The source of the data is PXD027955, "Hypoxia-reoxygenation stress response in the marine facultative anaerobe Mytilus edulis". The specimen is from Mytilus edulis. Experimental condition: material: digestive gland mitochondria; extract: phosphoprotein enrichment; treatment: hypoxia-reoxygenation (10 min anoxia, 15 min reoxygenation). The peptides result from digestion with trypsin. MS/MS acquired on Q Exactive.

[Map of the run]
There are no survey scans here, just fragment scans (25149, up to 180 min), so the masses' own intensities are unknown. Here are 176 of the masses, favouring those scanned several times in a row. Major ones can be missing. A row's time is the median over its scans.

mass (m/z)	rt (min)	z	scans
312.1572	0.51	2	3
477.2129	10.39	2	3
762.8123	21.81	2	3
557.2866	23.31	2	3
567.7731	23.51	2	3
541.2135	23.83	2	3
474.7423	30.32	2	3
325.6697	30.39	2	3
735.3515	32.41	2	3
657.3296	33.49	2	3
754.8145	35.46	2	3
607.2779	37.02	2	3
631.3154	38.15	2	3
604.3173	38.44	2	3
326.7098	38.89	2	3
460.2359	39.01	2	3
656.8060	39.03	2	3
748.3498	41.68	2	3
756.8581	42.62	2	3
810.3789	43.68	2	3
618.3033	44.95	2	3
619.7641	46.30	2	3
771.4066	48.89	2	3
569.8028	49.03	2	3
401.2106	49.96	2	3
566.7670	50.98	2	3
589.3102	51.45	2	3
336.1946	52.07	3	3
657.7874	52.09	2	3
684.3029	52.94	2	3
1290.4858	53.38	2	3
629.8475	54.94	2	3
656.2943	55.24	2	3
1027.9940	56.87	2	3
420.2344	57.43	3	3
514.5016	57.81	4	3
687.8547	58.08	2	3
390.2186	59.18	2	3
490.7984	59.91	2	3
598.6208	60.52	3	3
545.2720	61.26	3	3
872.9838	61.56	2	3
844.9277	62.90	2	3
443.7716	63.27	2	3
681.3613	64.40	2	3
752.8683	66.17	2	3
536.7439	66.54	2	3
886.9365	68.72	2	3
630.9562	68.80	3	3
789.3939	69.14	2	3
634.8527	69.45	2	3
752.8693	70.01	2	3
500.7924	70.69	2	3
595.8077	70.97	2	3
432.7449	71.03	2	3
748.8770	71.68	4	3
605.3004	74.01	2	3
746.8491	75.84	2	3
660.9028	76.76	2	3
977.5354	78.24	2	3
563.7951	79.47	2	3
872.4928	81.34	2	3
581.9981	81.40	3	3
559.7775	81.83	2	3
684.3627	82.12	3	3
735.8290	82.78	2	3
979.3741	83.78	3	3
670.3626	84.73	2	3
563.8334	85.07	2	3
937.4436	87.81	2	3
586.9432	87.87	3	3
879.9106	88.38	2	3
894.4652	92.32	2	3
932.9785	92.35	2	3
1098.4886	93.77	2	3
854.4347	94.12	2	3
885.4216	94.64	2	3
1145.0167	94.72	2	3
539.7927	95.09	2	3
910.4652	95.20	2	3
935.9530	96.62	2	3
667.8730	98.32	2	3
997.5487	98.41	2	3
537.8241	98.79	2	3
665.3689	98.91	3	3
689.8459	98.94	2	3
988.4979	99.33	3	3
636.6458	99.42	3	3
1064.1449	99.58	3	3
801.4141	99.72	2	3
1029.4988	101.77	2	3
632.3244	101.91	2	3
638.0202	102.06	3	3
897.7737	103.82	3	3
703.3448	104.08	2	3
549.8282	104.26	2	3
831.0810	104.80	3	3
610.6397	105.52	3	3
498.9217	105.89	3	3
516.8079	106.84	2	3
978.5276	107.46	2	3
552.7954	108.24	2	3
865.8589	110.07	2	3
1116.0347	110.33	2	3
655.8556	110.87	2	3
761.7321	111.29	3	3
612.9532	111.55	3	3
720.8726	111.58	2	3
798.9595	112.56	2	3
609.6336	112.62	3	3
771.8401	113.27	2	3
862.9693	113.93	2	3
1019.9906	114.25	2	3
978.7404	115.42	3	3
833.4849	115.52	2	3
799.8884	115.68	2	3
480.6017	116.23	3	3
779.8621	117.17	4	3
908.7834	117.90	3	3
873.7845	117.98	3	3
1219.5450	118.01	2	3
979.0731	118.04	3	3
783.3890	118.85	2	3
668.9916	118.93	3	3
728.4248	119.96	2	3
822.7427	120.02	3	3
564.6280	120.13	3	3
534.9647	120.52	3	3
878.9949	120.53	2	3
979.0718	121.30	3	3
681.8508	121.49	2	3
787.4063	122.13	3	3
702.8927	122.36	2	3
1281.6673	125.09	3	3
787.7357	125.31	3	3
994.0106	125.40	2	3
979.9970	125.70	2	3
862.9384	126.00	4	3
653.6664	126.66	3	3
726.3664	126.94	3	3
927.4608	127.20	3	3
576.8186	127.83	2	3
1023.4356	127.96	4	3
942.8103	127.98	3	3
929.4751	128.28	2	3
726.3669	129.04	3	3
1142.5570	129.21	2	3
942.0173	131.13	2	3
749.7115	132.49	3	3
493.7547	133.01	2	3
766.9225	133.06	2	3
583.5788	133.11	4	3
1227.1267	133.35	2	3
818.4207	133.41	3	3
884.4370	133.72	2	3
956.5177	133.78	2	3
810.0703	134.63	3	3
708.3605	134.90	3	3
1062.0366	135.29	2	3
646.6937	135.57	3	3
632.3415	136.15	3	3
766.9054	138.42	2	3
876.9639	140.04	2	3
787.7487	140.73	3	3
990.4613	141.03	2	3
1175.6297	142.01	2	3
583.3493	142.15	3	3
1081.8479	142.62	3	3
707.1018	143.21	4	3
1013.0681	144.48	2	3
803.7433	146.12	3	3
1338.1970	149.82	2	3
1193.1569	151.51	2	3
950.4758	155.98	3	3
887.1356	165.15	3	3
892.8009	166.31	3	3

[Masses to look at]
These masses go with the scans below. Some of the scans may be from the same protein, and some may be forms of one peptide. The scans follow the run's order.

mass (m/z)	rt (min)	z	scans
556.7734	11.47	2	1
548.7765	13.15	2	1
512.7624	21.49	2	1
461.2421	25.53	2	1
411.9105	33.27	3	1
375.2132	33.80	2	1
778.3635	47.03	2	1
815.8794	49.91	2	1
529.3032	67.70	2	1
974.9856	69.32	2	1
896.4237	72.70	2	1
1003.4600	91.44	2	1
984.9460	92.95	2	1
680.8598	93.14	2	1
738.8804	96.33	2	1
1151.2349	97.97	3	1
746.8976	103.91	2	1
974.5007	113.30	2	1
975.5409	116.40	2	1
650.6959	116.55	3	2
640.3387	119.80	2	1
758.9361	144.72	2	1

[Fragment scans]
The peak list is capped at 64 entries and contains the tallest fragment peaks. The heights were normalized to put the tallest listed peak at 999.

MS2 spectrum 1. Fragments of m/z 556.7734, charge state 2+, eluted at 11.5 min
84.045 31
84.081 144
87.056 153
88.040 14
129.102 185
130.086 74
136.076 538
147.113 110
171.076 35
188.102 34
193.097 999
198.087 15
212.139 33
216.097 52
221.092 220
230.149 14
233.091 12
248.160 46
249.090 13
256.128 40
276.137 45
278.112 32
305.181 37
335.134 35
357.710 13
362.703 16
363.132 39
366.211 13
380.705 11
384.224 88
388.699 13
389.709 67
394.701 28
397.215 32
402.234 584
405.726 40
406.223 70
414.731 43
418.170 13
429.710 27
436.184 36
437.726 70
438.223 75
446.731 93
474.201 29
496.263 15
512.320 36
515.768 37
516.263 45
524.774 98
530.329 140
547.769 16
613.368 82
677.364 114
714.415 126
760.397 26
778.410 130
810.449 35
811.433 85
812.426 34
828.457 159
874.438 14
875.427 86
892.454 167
Best hit: GYNTM[Oxidation]KPGTK
Confidence: 99%
Source protein: DUOX (MEDL_49121, A0A8S3TS27)
Matched peaks: {"84.081": "imm. K-17", "87.056": "imm. N", "129.102": "y1-18", "130.086": "y1-17", "136.076": "imm. Y", "147.113": "y1", "188.102": "int(NT-28)", "193.097": "a2", "198.087": "int(NT-18)", "216.097": "int(NT)", "221.092": "b2", "230.149": "y2-18", "248.160": "y2", "249.090": "int(TM[Oxidation])", "256.128": "int(PGT)", "276.137": "int(M[Oxidation]K)", "278.112": "int(YN)", "305.181": "y3", "335.134": "b3", "357.710": "y7-64^2", "363.132": "int(NTM[Oxidation])", "380.705": "y7-18^2", "384.224": "y4-18", "389.709": "y7^2", "402.234": "y4", "414.731": "y8-64^2", "418.170": "b4-18", "436.184": "b4", "437.726": "y8-18^2", "446.731": "y8^2", "512.320": "y5-18", "524.774": "p-64^2", "530.329": "y5", "547.769": "p-18^2", "613.368": "y6-64", "677.364": "y6", "714.415": "y7-64", "760.397": "y7-18", "778.410": "y7", "828.457": "y8-64", "874.438": "y8-18", "875.427": "y8-17", "892.454": "y8"}

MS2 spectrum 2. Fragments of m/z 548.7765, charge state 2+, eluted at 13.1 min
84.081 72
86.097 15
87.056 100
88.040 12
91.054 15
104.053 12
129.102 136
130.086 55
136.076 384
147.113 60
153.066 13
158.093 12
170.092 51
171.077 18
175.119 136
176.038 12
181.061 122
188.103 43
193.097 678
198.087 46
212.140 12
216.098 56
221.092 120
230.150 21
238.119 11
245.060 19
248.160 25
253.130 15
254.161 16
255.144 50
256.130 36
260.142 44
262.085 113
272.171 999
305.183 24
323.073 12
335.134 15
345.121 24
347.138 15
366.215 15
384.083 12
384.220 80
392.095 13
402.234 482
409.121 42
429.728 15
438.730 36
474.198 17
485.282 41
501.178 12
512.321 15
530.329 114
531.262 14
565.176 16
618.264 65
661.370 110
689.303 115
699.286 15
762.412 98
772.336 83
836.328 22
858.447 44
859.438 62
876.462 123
Relative to scan 1, the neutral mass is about 15.99 Da lighter. The peaks in common include that scan's b2, b3, y1, y2, y3, y4 and y5. Shifted by that mass, divided by the ion's charge: scan 1's y6 to 661.370, y7 to 762.412, y8 to 876.462, y8^2 to 438.730.
Best hit: GYNTMKPGTK
Confidence: 99%
Source protein: DUOX (MEDL_49121, A0A8S3TS27)
Matched peaks: {"84.081": "imm. K-17", "87.056": "imm. N", "104.053": "imm. M", "129.102": "y1-18", "130.086": "y1-17", "136.076": "imm. Y", "147.113": "y1", "188.103": "int(NT-28)", "193.097": "a2", "198.087": "int(NT-18)", "216.098": "int(NT)", "221.092": "b2", "230.150": "y2-18", "238.119": "int(PGT-18)", "248.160": "y2", "256.130": "int(PGT)", "260.142": "int(MK)", "305.183": "y3", "335.134": "b3", "347.138": "int(NTM)", "384.220": "y4-18", "402.234": "y4", "429.728": "y8-18^2", "438.730": "y8^2", "512.321": "y5-18", "530.329": "y5", "661.370": "y6", "762.412": "y7", "858.447": "y8-18", "859.438": "y8-17", "876.462": "y8"}

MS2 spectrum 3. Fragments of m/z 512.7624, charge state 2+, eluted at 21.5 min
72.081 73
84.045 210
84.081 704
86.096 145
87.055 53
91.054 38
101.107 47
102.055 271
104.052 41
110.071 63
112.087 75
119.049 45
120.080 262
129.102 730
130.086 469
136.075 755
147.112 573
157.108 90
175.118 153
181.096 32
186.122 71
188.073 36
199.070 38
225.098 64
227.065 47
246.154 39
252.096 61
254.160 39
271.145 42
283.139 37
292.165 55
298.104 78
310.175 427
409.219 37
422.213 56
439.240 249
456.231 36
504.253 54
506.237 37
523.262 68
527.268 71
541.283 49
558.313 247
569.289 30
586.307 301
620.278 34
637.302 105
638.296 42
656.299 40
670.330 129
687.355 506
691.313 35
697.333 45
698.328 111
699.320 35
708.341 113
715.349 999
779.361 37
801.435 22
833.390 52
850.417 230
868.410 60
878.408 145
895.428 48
Best hit: RPANFEYK
Confidence: 99%
Source protein: DUOX (MEDL_49121, A0A8S3TS27)
Matched peaks: {"84.045": "imm. E-18", "84.081": "imm. K-17", "87.055": "imm. N", "101.107": "imm. K", "102.055": "imm. E", "112.087": "imm. R-17", "120.080": "imm. F", "129.102": "y1-18", "130.086": "y1-17", "136.075": "imm. Y", "147.112": "y1", "254.160": "b2", "283.139": "int(PAN)", "292.165": "y2-18", "310.175": "y2", "422.213": "b4-17", "439.240": "b4", "504.253": "p-17^2", "558.313": "a5", "586.307": "b5", "687.355": "a6", "697.333": "b6-18", "698.328": "b6-17", "715.349": "b6", "850.417": "a7", "868.410": "y7", "878.408": "b7"}
Probable co-eluting peptide: EDAANNYAR, 2+, precursor 512.23. Ions: y1 175.118, y2 246.154, y3 409.219, y4 523.262, y5 637.302, y6 708.341

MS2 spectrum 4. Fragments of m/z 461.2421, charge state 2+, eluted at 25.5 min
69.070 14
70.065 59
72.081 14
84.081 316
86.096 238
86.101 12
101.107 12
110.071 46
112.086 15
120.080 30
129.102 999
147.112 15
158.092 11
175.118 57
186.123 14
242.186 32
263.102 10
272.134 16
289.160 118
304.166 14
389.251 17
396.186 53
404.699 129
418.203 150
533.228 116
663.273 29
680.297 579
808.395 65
Best hit: IKFDENR
Confidence: 99%
Source protein: DUOX (MEDL_49121, A0A8S3TS27)
Matched peaks: {"84.081": "imm. K-17", "86.096": "imm. L/I", "101.107": "imm. K", "112.086": "imm. R-17", "120.080": "imm. F", "158.092": "y1-17", "175.118": "y1", "242.186": "b2", "263.102": "int(FD)", "272.134": "y2-17", "289.160": "y2", "389.251": "b3", "396.186": "y6-17^2", "404.699": "y6^2", "418.203": "y3", "533.228": "y4", "663.273": "y5-17", "680.297": "y5", "808.395": "y6"}

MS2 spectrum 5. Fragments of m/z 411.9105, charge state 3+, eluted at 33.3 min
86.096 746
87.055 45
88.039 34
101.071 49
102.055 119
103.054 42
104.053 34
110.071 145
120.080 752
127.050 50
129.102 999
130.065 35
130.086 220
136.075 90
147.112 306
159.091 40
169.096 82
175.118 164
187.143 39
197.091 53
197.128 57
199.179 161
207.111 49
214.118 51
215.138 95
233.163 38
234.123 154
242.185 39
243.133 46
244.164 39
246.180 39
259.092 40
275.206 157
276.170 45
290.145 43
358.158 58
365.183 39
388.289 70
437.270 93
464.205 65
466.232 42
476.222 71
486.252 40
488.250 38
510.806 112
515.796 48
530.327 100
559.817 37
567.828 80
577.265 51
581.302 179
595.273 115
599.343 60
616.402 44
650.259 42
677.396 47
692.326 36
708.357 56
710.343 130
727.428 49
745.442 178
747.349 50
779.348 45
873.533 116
Best hit: VNFKEEVIKK
Confidence: 99%
Source protein: DUOX (MEDL_49121, A0A8S3TS27)
Matched peaks: {"86.096": "imm. L/I", "87.055": "imm. N", "102.055": "imm. E", "120.080": "imm. F", "129.102": "y1-18", "130.086": "y1-17", "147.112": "y1", "197.091": "b2-17", "214.118": "b2", "242.185": "int(IK)", "259.092": "int(EE)", "275.206": "y2", "276.170": "int(FK)", "358.158": "int(EEV)", "365.183": "b6-18^2", "388.289": "y3", "437.270": "y7^2", "486.252": "int(KEEV)", "510.806": "y8^2", "567.828": "y9^2", "616.402": "y5", "727.428": "y6-18", "745.442": "y6", "873.533": "y7"}

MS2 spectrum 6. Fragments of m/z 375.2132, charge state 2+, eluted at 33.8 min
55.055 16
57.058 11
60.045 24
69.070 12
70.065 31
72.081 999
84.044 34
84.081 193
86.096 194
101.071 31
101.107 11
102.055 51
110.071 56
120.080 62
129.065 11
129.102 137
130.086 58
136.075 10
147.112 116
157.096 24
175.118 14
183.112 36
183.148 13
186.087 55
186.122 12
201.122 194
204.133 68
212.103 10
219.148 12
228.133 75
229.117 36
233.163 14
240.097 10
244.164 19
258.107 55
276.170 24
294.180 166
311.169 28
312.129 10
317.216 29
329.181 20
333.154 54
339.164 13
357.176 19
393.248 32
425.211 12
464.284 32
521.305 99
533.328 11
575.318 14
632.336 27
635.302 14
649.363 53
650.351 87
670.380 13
Best hit: VEGAVFK
Confidence: 99%
Source protein: DUOX (MEDL_49121, A0A8S3TS27)
Matched peaks: {"72.081": "imm. V", "84.044": "imm. E-18", "84.081": "imm. K-17", "101.071": "int(GA-28)", "101.107": "imm. K", "102.055": "imm. E", "120.080": "imm. F", "129.065": "int(GA)", "129.102": "y1-18", "130.086": "y1-17", "147.112": "y1", "201.122": "a2", "228.133": "int(GAV)", "229.117": "b2", "240.097": "int(EGA-18)", "258.107": "int(EGA)", "276.170": "y2-18", "294.180": "y2", "329.181": "a4", "339.164": "b4-18", "357.176": "b4", "393.248": "y3", "464.284": "y4", "521.305": "y5", "632.336": "y6-18", "650.351": "y6"}

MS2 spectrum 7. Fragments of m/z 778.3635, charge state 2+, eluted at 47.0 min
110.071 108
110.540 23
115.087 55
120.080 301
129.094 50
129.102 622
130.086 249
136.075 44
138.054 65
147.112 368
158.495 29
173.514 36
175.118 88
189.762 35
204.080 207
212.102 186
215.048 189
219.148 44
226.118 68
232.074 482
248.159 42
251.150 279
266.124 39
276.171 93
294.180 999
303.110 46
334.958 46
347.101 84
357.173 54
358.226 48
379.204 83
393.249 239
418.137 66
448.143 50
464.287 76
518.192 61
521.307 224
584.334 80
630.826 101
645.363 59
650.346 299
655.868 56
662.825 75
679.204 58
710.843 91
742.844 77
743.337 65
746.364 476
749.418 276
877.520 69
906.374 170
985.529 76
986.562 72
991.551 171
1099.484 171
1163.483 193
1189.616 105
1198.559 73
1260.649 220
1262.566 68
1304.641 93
Against scan 6, this peptide measures about 806.30 Da heavier. Recurring here: scan 6's y1, y2, y3, y4, y5 and y6. Moved by the same mass: that scan's b4 to 1163.483 (b11 here).
Best hit: AC[Carbamidomethyl]ADM[Oxidation]NKVEGAVFK
Confidence: 99%
Source protein: DUOX (MEDL_49121, A0A8S3TS27)
Matched peaks: {"120.080": "imm. F", "129.102": "y1-18", "130.086": "y1-17", "147.112": "y1", "204.080": "a2", "232.074": "b2", "276.171": "y2-18", "294.180": "y2", "303.110": "b3", "347.101": "int(C[Carbamidomethyl]AD)", "357.173": "int(VEGA)", "393.249": "y3", "418.137": "b4", "464.287": "y4", "521.307": "y5", "650.346": "y6", "662.825": "y12^2", "710.843": "y13-64^2", "742.844": "y13^2", "746.364": "p-64^2", "749.418": "y7", "877.520": "y8", "906.374": "b8", "991.551": "y9", "1099.484": "b11-64", "1163.483": "b11", "1189.616": "y11-64", "1260.649": "y12-64", "1262.566": "b12"}

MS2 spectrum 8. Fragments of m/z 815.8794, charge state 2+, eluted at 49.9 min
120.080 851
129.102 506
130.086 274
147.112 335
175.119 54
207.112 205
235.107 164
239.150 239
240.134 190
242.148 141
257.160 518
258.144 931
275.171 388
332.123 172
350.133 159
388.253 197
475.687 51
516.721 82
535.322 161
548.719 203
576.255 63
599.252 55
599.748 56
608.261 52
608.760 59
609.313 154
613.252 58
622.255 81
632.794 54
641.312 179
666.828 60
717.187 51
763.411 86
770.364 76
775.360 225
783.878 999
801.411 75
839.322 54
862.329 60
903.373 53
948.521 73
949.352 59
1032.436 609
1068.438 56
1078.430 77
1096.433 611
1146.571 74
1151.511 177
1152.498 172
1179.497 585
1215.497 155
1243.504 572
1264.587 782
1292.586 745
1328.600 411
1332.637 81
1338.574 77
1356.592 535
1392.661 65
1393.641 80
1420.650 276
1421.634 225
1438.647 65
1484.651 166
Best hit: FSDAM[Oxidation]DRQEFIQK
Confidence: 99%
Source protein: DUOX (MEDL_49121, A0A8S3TS27)
Matched peaks: {"120.080": "imm. F", "129.102": "y1-18", "130.086": "y1-17", "147.112": "y1", "207.112": "a2", "235.107": "b2", "242.148": "int(IQ)", "257.160": "y2-18", "258.144": "y2-17", "275.171": "y2", "332.123": "b3-18", "350.133": "b3", "388.253": "y3", "475.687": "b8-17^2", "535.322": "y4", "548.719": "b9^2", "609.313": "y10-64^2", "613.252": "b10-18^2", "622.255": "b10^2", "632.794": "y10-17^2", "641.312": "y10^2", "783.878": "p-64^2", "839.322": "b7", "948.521": "y7", "1032.436": "b9-64", "1068.438": "a9", "1078.430": "b9-18", "1096.433": "b9", "1179.497": "b10-64", "1215.497": "a10", "1243.504": "b10", "1264.587": "y10-17", "1292.586": "b11-64", "1338.574": "b11-18", "1356.592": "b11", "1420.650": "b12-64", "1484.651": "b12"}

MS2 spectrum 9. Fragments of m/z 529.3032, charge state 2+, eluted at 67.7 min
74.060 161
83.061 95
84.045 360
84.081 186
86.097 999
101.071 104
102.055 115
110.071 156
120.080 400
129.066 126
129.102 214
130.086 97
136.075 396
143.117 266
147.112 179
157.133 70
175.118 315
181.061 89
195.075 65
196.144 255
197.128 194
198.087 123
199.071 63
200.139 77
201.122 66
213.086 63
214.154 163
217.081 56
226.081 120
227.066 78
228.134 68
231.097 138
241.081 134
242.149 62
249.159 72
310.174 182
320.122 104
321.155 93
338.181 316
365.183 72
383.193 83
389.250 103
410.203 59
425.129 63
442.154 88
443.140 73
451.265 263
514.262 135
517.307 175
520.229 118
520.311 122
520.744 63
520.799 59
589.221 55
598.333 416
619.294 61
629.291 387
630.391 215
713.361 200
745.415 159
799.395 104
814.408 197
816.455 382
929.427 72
Best hit: QIADIQLTR
Confidence: 99%
Source protein: DUOX (MEDL_49121, A0A8S3TS27)
Matched peaks: {"74.060": "imm. T", "84.045": "imm. Q-17", "86.097": "imm. L/I", "101.071": "a1", "175.118": "y1", "214.154": "a2", "242.149": "b2", "389.250": "y3", "410.203": "b4-18", "517.307": "y4", "630.391": "y5", "745.415": "y6", "816.455": "y7"}

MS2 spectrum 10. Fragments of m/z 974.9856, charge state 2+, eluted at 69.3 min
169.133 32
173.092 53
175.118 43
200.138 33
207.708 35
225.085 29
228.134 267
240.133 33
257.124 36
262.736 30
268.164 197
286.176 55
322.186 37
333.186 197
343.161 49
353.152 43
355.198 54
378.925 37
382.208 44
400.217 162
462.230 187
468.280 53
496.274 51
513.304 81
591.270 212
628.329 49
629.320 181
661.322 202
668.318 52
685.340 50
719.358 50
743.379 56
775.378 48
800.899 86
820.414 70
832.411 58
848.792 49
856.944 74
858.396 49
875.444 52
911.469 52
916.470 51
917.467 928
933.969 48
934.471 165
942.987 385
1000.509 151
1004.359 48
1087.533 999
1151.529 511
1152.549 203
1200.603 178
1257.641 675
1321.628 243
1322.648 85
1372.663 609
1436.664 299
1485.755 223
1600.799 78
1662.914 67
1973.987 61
Best hit: ATLNLDGISM[Oxidation]PTKEEGTR
Confidence: 99%
Source protein: DUOX (MEDL_49121, A0A8S3TS27)
Matched peaks: {"173.092": "b2", "175.118": "y1", "200.138": "int(LN-28)", "228.134": "int(LN)", "268.164": "b3-18", "286.176": "b3", "333.186": "y3", "343.161": "int(NLD)", "382.208": "b4-18", "400.217": "b4", "462.230": "y4", "496.274": "b5-17", "513.304": "b5", "591.270": "y5", "628.329": "b6", "629.320": "y12-64^2", "661.322": "y12^2", "668.318": "b7-17", "719.358": "y6", "743.379": "y14-64^2", "775.378": "y14^2", "820.414": "y7", "917.467": "y8", "942.987": "p-64^2", "1000.509": "y9-64", "1087.533": "y10-64", "1151.529": "y10", "1257.641": "y12-64", "1321.628": "y12", "1372.663": "y13-64", "1436.664": "y13", "1485.755": "y14-64"}

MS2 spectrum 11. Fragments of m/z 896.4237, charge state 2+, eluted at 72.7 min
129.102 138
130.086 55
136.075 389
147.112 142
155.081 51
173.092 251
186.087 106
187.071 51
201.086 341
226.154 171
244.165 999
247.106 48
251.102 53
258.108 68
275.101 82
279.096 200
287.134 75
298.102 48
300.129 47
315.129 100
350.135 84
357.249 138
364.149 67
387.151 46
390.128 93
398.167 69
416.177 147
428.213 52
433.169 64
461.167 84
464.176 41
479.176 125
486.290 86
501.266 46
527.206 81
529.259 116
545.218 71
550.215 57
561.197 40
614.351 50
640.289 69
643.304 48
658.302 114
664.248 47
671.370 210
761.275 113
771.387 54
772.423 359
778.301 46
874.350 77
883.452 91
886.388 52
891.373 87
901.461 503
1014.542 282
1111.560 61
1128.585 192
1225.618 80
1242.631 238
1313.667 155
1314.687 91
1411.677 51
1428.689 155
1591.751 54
Best hit: AEYDANNLETGQEIPK
Confidence: 99%
Source protein: DUOX (MEDL_49121, A0A8S3TS27)
Matched peaks: {"129.102": "y1-18", "130.086": "y1-17", "136.075": "imm. Y", "147.112": "y1", "173.092": "a2", "186.087": "int(AN)", "187.071": "int(DA)", "201.086": "b2", "226.154": "y2-18", "244.165": "y2", "251.102": "int(YD-28)", "258.108": "int(QE)", "279.096": "int(YD)", "287.134": "int(TGQ)", "300.129": "int(ANN)", "315.129": "int(GQE)", "350.135": "int(YDA)", "357.249": "y3", "364.149": "b3", "416.177": "int(ETGQ)", "428.213": "int(GQEI)", "461.167": "b4-18", "464.176": "int(YDAN)", "479.176": "b4", "486.290": "y4", "550.215": "b5", "614.351": "y5", "671.370": "y6", "761.275": "b7-17", "772.423": "y7", "778.301": "b7", "874.350": "b8-17", "883.452": "y8-18", "891.373": "b8", "901.461": "y8", "1014.542": "y9", "1111.560": "y10-17", "1128.585": "y10", "1242.631": "y11", "1313.667": "y12", "1411.677": "y13-17", "1428.689": "y13", "1591.751": "y14"}

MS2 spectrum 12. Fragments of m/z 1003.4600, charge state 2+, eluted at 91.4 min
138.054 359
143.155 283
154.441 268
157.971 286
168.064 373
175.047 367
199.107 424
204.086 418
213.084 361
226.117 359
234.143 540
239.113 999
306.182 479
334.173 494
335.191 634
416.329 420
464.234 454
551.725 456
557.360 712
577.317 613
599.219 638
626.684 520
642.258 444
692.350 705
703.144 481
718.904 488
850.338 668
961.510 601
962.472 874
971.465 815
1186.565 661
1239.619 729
Best hit: HTNMDAM[Oxidation]DLGVLDIETSK
Confidence: 98%
Source protein: DUOX (MEDL_49121, A0A8S3TS27)
Matched peaks: {"234.143": "y2", "239.113": "b2", "335.191": "y3", "464.234": "y4", "551.725": "b10^2", "577.317": "y5", "599.219": "b5", "692.350": "y6", "961.510": "y9", "971.465": "p-64^2"}

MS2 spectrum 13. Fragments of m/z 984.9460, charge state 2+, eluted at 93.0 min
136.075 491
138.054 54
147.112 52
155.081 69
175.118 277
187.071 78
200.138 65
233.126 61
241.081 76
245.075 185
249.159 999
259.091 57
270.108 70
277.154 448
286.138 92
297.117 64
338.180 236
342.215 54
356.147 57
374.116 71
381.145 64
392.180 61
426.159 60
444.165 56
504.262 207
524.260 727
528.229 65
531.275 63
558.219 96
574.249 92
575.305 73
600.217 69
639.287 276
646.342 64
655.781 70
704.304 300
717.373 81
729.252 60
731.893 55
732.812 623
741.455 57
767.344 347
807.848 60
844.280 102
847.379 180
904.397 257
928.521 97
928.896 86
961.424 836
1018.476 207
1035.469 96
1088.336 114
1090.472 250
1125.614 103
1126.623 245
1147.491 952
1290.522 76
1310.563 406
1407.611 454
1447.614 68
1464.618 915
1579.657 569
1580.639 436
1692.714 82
Best hit: LYLDGPYGEGHQDWYR
Confidence: 99%
Source protein: DUOX (MEDL_49121, A0A8S3TS27)
Matched peaks: {"136.075": "imm. Y", "155.081": "int(GP)", "175.118": "y1", "187.071": "int(GE)", "249.159": "a2", "270.108": "int(DGP)", "277.154": "b2", "286.138": "int(LDG)", "338.180": "y2", "392.180": "int(YLD)", "524.260": "y3", "574.249": "y9^2", "639.287": "y4", "655.781": "y10^2", "704.304": "y11^2", "732.812": "y12^2", "767.344": "y5", "807.848": "b14-17^2", "904.397": "y6", "961.424": "y7", "1090.472": "y8", "1147.491": "y9", "1310.563": "y10", "1407.611": "y11", "1447.614": "y12-17", "1464.618": "y12", "1579.657": "y13", "1692.714": "y14"}

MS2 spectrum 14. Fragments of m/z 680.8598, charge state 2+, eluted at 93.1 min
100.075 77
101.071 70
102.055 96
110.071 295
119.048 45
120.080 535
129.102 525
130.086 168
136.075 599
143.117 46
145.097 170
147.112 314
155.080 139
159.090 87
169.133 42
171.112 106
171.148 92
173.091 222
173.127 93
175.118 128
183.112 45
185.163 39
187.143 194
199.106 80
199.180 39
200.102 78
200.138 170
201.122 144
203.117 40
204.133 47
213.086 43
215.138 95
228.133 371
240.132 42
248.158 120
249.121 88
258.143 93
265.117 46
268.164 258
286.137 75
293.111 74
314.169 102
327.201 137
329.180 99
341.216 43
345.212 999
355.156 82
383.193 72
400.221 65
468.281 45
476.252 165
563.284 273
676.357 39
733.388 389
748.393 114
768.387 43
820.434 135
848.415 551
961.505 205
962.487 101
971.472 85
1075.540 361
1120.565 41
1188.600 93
Relative to scan 10, this peptide measures about 588.25 Da lighter. The peaks in common include that scan's b2 and b4. Moved by the same mass: that scan's y10 to 563.284 (y5 here), y12 to 733.388 (y7 here), y13 to 848.415 (y8 here).
Best hit: ATLNLDGISMPTK
Confidence: 99%
Source protein: DUOX (MEDL_49121, A0A8S3TS27)
Matched peaks: {"129.102": "y1-18", "130.086": "y1-17", "143.117": "int(GI-28)", "145.097": "a2", "147.112": "y1", "155.080": "b2-18", "171.112": "int(GI)", "173.091": "b2", "173.127": "int(IS-28)", "183.112": "int(IS-18)", "187.143": "int(TL-28)", "199.106": "int(PT)", "200.138": "int(LN-28)", "201.122": "int(IS)", "215.138": "int(TL)", "228.133": "int(LN)", "240.132": "int(GIS-18)", "248.158": "y2", "258.143": "int(GIS)", "268.164": "b3-18", "286.137": "int(LDG)", "327.201": "y3-18", "329.180": "int(TLN)", "341.216": "int(LNL)", "345.212": "y3", "383.193": "b4-17", "400.221": "b4", "476.252": "y4", "563.284": "y5", "733.388": "y7", "848.415": "y8", "961.505": "y9", "1075.540": "y10"}

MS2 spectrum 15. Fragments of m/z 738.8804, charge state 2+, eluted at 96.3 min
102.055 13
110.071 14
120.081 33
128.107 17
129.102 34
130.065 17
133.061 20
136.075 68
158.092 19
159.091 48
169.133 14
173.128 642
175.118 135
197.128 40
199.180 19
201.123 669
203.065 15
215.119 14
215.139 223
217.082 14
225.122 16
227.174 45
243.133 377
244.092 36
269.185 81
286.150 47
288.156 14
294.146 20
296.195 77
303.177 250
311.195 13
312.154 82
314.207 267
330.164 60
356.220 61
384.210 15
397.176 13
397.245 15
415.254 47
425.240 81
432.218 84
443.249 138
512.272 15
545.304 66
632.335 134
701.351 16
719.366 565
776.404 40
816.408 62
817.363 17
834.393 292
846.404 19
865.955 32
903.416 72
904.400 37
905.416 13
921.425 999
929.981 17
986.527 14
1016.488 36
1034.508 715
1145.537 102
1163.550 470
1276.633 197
Best hit: SLLELSDSSLEQR
Confidence: 99%
Source protein: DUOX (MEDL_49121, A0A8S3TS27)
Matched peaks: {"102.055": "imm. E", "158.092": "y1-17", "173.128": "a2", "175.118": "y1", "199.180": "int(LL-28)", "201.123": "b2", "203.065": "int(SD)", "215.139": "int(LE-28)", "225.122": "int(LE-18)", "227.174": "int(LL)", "243.133": "int(LE)", "286.150": "y2-17", "288.156": "int(SSL)", "296.195": "b3-18", "303.177": "y2", "312.154": "int(ELS-18)", "314.207": "b3", "330.164": "int(ELS)", "356.220": "int(LLE)", "415.254": "a4", "425.240": "b4-18", "432.218": "y3", "443.249": "b4", "545.304": "y4", "632.335": "y5", "701.351": "y6-18", "719.366": "y6", "817.363": "y7-17", "834.393": "y7", "903.416": "y8-18", "904.400": "y8-17", "921.425": "y8", "1034.508": "y9", "1145.537": "y10-18", "1163.550": "y10", "1276.633": "y11"}

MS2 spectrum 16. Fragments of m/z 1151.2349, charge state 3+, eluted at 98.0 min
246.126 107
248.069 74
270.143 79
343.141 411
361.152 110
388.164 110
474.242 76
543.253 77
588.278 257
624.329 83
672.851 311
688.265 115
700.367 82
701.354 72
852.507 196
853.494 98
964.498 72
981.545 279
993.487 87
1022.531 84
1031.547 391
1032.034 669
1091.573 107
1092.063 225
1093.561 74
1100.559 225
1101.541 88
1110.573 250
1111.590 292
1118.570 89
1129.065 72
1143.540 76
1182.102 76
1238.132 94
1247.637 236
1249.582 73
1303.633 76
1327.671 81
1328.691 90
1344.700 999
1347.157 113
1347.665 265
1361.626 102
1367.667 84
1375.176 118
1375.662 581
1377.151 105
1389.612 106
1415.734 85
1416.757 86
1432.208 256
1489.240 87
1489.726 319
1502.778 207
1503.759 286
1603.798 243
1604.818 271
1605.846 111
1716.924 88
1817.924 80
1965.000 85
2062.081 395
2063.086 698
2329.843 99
Best hit: ISC[Carbamidomethyl]LNLGSN[Deamidated]EYHPFTLTSAPHEENLSLHIR picked at isotope +1
Confidence: 90%
Source protein: DUOX (MEDL_49121, A0A8S3TS27)
Matched peaks: {"248.069": "int(SC[Carbamidomethyl])", "343.141": "b3-18", "361.152": "b3", "388.164": "int(C[Carbamidomethyl]LN)", "474.242": "b4", "588.278": "b5", "624.329": "y10^2", "672.851": "y11^2", "701.354": "b6", "852.507": "y7", "981.545": "y8", "1022.531": "y18-18^2", "1031.547": "y18^2", "1091.573": "y19-17^2", "1093.561": "y9-17", "1110.573": "y9", "1247.637": "y10", "1303.633": "y22^2", "1327.671": "y11-17", "1344.700": "y11", "1347.157": "y23^2", "1347.665": "y23^2 M+1", "1375.662": "y24^2", "1389.612": "b12", "1415.734": "y12", "1432.208": "y25^2", "1489.240": "y26^2", "1502.778": "y13", "1603.798": "y14", "1716.924": "y15", "1817.924": "y16", "1965.000": "y17", "2062.081": "y18", "2063.086": "y18 M+1"}

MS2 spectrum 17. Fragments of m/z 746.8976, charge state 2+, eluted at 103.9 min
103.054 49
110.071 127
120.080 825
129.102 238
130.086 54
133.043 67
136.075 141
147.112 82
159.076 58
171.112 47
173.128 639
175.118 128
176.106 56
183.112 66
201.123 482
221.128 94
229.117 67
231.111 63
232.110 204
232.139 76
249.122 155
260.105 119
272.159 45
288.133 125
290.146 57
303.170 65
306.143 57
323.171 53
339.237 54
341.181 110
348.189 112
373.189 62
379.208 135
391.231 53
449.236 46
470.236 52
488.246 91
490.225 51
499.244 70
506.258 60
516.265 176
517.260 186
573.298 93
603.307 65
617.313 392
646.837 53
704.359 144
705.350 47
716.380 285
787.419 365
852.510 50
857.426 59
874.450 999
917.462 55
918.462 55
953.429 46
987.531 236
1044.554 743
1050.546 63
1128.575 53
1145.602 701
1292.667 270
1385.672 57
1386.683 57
Best hit: SLFTGLSAVTHFGR
Confidence: 99%
Source protein: DUOX (MEDL_49121, A0A8S3TS27)
Matched peaks: {"110.071": "imm. H", "120.080": "imm. F", "159.076": "int(TG)", "171.112": "int(GL)", "173.128": "a2", "175.118": "y1", "183.112": "b2-18", "201.123": "b2", "221.128": "int(FT-28)", "231.111": "int(FT-18)", "232.139": "y2", "249.122": "int(FT)", "272.159": "int(TGL)", "288.133": "int(FTG-18)", "306.143": "int(FTG)", "348.189": "b3", "379.208": "y3", "449.236": "b4", "488.246": "b5-18", "499.244": "y4-17", "506.258": "b5", "516.265": "y4", "573.298": "y11^2", "617.313": "y5", "646.837": "y12^2", "716.380": "y6", "787.419": "y7", "857.426": "y8-17", "874.450": "y8", "987.531": "y9", "1044.554": "y10", "1128.575": "y11-17", "1145.602": "y11", "1292.667": "y12"}

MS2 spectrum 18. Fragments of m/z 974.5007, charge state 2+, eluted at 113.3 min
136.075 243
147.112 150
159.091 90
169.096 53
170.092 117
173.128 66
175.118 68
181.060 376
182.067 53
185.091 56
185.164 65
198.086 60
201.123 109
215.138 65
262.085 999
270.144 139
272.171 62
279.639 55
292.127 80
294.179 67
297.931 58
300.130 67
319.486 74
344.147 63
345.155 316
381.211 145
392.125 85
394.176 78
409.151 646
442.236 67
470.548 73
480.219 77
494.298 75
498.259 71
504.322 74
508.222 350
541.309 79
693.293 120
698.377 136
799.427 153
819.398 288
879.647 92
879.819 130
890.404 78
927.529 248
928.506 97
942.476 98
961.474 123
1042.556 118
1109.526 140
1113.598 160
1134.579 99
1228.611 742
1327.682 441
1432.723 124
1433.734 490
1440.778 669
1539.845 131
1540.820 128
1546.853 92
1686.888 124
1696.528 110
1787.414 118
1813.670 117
Best hit: NM[Oxidation]FVLVDADKTGFISFK
Confidence: 99%
Source protein: DUOX (MEDL_49121, A0A8S3TS27)
Matched peaks: {"147.112": "y1", "173.128": "int(IS-28)", "198.086": "b2-64", "201.123": "int(IS)", "262.085": "b2", "294.179": "y2", "345.155": "b3-64", "381.211": "y3", "392.125": "b3-17", "394.176": "int(M[Oxidation]FV)", "409.151": "b3", "494.298": "y4", "508.222": "b4", "698.377": "y6", "799.427": "y7", "819.398": "b15-17^2", "927.529": "y8", "1042.556": "y9", "1113.598": "y10", "1228.611": "y11", "1327.682": "y12", "1440.778": "y13", "1539.845": "y14", "1686.888": "y15"}

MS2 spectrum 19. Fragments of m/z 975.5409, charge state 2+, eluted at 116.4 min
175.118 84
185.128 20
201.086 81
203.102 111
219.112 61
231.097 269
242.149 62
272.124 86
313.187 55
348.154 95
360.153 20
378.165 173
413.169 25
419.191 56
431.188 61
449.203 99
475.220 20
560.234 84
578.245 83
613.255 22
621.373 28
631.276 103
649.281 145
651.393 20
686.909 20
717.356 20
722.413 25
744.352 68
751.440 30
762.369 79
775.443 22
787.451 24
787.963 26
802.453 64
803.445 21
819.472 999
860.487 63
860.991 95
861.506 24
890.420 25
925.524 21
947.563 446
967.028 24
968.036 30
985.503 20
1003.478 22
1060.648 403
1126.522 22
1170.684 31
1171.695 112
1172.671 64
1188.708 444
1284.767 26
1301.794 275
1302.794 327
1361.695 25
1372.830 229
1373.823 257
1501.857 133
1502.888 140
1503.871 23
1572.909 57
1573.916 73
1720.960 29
Best hit: TEFAEALQLKPTSLFVR
Confidence: 99%
Source protein: DUOX (MEDL_49121, A0A8S3TS27)
Matched peaks: {"175.118": "y1", "185.128": "int(AL)", "201.086": "int(AE)", "203.102": "a2", "219.112": "int(FA)", "231.097": "b2", "242.149": "int(LQ)", "272.124": "int(AEA)", "313.187": "int(ALQ)", "348.154": "int(EFA)", "360.153": "b3-18", "378.165": "b3", "419.191": "int(FAEA)", "431.188": "b4-18", "449.203": "b4", "560.234": "b5-18", "578.245": "b5", "621.373": "y5", "631.276": "b6-18", "649.281": "b6", "651.393": "y11^2", "722.413": "y6", "744.352": "b7-18", "751.440": "y13^2", "762.369": "b7", "802.453": "y7-17", "819.472": "y7", "860.487": "y15^2", "860.991": "y15^2 M+1", "890.420": "b8", "947.563": "y8", "967.028": "p-17^2", "985.503": "b9-18", "1060.648": "y9", "1188.708": "y10", "1284.767": "y11-17", "1301.794": "y11", "1302.794": "y11 M+1", "1372.830": "y12", "1373.823": "y12 M+1", "1501.857": "y13", "1572.909": "y14", "1573.916": "y14 M+1"}

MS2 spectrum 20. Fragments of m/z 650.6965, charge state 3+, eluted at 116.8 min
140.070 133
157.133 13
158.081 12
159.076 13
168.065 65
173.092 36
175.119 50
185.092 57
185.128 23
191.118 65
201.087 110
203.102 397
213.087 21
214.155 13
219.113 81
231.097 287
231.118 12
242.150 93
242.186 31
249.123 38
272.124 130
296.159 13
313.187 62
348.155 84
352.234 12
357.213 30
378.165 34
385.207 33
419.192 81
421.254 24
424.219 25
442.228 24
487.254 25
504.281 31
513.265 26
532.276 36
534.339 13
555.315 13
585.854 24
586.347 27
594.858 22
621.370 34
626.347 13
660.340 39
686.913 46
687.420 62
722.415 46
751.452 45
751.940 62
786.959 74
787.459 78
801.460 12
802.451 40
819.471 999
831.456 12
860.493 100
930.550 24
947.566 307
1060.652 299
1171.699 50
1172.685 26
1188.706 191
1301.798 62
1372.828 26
Same neutral mass as scan 19, in a different charge state and at about the same time. The peaks in common include that scan's y6, y7, y8, y9, y10, y11, y12 and y15^2.
Best hit: TEFAEALQLKPTSLFVR
Confidence: 99%
Source protein: DUOX (MEDL_49121, A0A8S3TS27)
Matched peaks: {"157.133": "int(AL-28)", "173.092": "int(AE-28)", "175.119": "y1", "185.128": "int(AL)", "191.118": "int(FA-28)", "201.087": "int(AE)", "203.102": "a2", "213.087": "b2-18", "214.155": "int(LQ-28)", "219.113": "int(FA)", "231.097": "b2", "242.150": "int(LQ)", "242.186": "int(LK)", "272.124": "int(AEA)", "313.187": "int(ALQ)", "348.155": "int(EFA)", "378.165": "b3", "385.207": "int(AEAL)", "419.192": "int(FAEA)", "421.254": "y3", "442.228": "int(EALQ)", "534.339": "y4", "585.854": "y10-18^2", "586.347": "y10-17^2", "594.858": "y10^2", "621.370": "y5", "686.913": "y12^2", "687.420": "y12^2 M+1", "722.415": "y6", "786.959": "y14^2", "787.459": "y14^2 M+1", "801.460": "y7-18", "802.451": "y7-17", "819.471": "y7", "860.493": "y15^2", "947.566": "y8", "1060.652": "y9", "1188.706": "y10", "1301.798": "y11", "1372.828": "y12"}

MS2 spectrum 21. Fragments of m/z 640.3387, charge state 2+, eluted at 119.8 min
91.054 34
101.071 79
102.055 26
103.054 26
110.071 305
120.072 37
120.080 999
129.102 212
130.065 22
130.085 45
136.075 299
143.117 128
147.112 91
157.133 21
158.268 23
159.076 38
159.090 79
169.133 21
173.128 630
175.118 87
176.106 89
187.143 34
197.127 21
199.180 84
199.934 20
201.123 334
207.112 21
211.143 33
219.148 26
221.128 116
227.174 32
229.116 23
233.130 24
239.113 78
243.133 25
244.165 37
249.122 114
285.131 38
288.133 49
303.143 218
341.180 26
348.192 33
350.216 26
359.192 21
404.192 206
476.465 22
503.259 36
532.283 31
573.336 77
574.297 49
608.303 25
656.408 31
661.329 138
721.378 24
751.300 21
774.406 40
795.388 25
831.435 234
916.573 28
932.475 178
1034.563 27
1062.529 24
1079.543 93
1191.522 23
Relative to scan 17, this peptide measures about 213.12 Da lighter. Shared peaks include that scan's b2 and b3. Moved by the same mass: scan 17's y4 to 303.143 (y2 here), y5 to 404.192 (y3 here), y6 to 503.259 (y4 here), y7 to 574.297 (y5 here), y8 to 661.329 (y6 here).
Best hit: SLFTGLSAVTHF
Confidence: 99%
Source protein: DUOX (MEDL_49121, A0A8S3TS27)
Matched peaks: {"110.071": "imm. H", "120.080": "imm. F", "159.076": "int(TG)", "173.128": "a2", "201.123": "b2", "221.128": "int(FT-28)", "239.113": "int(TH)", "249.122": "int(FT)", "285.131": "y2-18", "303.143": "y2", "348.192": "b3", "359.192": "int(TGLS)", "404.192": "y3", "503.259": "y4", "574.297": "y5", "661.329": "y6", "774.406": "y7", "831.435": "y8", "932.475": "y9", "1079.543": "y10"}

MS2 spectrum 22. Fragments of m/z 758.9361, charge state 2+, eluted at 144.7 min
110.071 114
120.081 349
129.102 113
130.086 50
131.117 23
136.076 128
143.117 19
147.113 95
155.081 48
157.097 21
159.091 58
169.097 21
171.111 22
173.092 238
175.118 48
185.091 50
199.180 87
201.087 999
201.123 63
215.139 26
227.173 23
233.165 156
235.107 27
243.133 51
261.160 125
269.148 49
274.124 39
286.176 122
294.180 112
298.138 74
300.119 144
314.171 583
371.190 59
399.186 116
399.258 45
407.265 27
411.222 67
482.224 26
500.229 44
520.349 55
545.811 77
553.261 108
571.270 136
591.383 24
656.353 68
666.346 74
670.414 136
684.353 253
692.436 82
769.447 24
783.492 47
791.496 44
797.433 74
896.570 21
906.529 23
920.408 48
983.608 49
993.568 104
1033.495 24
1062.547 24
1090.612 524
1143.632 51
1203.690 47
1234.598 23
Best hit: AELLPSDVTALIFK
Confidence: 99%
Source protein: DUOX (MEDL_49121, A0A8S3TS27)
Matched peaks: {"120.081": "imm. F", "129.102": "y1-18", "130.086": "y1-17", "147.113": "y1", "157.097": "int(PS-28)", "173.092": "a2", "185.091": "int(PS)", "199.180": "int(LL-28)", "201.087": "b2", "201.123": "int(VT)", "215.139": "int(EL-28)", "227.173": "int(LL)", "233.165": "int(IF-28)", "243.133": "int(EL)", "261.160": "int(IF)", "286.176": "a3", "294.180": "y2", "300.119": "int(PSD)", "314.171": "b3", "399.186": "int(PSDV)", "399.258": "int(TALI)", "407.265": "y3", "520.349": "y4", "545.811": "y10^2", "571.270": "int(PSDVTA)", "591.383": "y5", "692.436": "y6", "791.496": "y7", "906.529": "y8", "993.568": "y9", "1090.612": "y10", "1203.690": "y11"}

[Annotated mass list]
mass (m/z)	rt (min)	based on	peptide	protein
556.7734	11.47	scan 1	GYNTM[Oxidation]KPGTK	DUOX (A0A8S3TS27)
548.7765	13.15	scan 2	GYNTMKPGTK	DUOX (A0A8S3TS27)
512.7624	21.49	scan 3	RPANFEYK	DUOX (A0A8S3TS27)
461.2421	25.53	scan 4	IKFDENR	DUOX (A0A8S3TS27)
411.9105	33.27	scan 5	VNFKEEVIKK	DUOX (A0A8S3TS27)
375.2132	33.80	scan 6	VEGAVFK	DUOX (A0A8S3TS27)
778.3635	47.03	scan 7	AC[Carbamidomethyl]ADM[Oxidation]NKVEGAVFK	DUOX (A0A8S3TS27)
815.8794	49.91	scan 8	FSDAM[Oxidation]DRQEFIQK	DUOX (A0A8S3TS27)
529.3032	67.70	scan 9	QIADIQLTR	DUOX (A0A8S3TS27)
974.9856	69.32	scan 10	ATLNLDGISM[Oxidation]PTKEEGTR	DUOX (A0A8S3TS27)
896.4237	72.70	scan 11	AEYDANNLETGQEIPK	DUOX (A0A8S3TS27)
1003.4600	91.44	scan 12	HTNMDAM[Oxidation]DLGVLDIETSK	DUOX (A0A8S3TS27)
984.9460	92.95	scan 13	LYLDGPYGEGHQDWYR	DUOX (A0A8S3TS27)
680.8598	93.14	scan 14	ATLNLDGISMPTK	DUOX (A0A8S3TS27)
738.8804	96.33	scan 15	SLLELSDSSLEQR	DUOX (A0A8S3TS27)
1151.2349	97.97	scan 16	ISC[Carbamidomethyl]LNLGSN[Deamidated]EYHPFTLTSAPHEENLSLHIR picked at isotope +1	DUOX (A0A8S3TS27)
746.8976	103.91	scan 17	SLFTGLSAVTHFGR	DUOX (A0A8S3TS27)
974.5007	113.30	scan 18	NM[Oxidation]FVLVDADKTGFISFK	DUOX (A0A8S3TS27)
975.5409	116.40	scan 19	TEFAEALQLKPTSLFVR	DUOX (A0A8S3TS27)
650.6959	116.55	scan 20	TEFAEALQLKPTSLFVR	DUOX (A0A8S3TS27)
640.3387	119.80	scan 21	SLFTGLSAVTHF	DUOX (A0A8S3TS27)
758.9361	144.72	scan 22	AELLPSDVTALIFK	DUOX (A0A8S3TS27)

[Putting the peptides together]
- Scans 1, 2, 3, 4, 5, 6, 7, 8, 9, 10, 11, 12, 13, 14, 15, 16, 17, 18, 19, 20, 21 and 22: 20 peptides of DUOX (MEDL_49121, A0A8S3TS27). These scans cover residues 181-187, 242-254, 269-278, 304-364, 408-420, 462-479, 496-505, 780-801, 808-837, 848-879, 983-996 and 1033-1046 of its 1052 residues.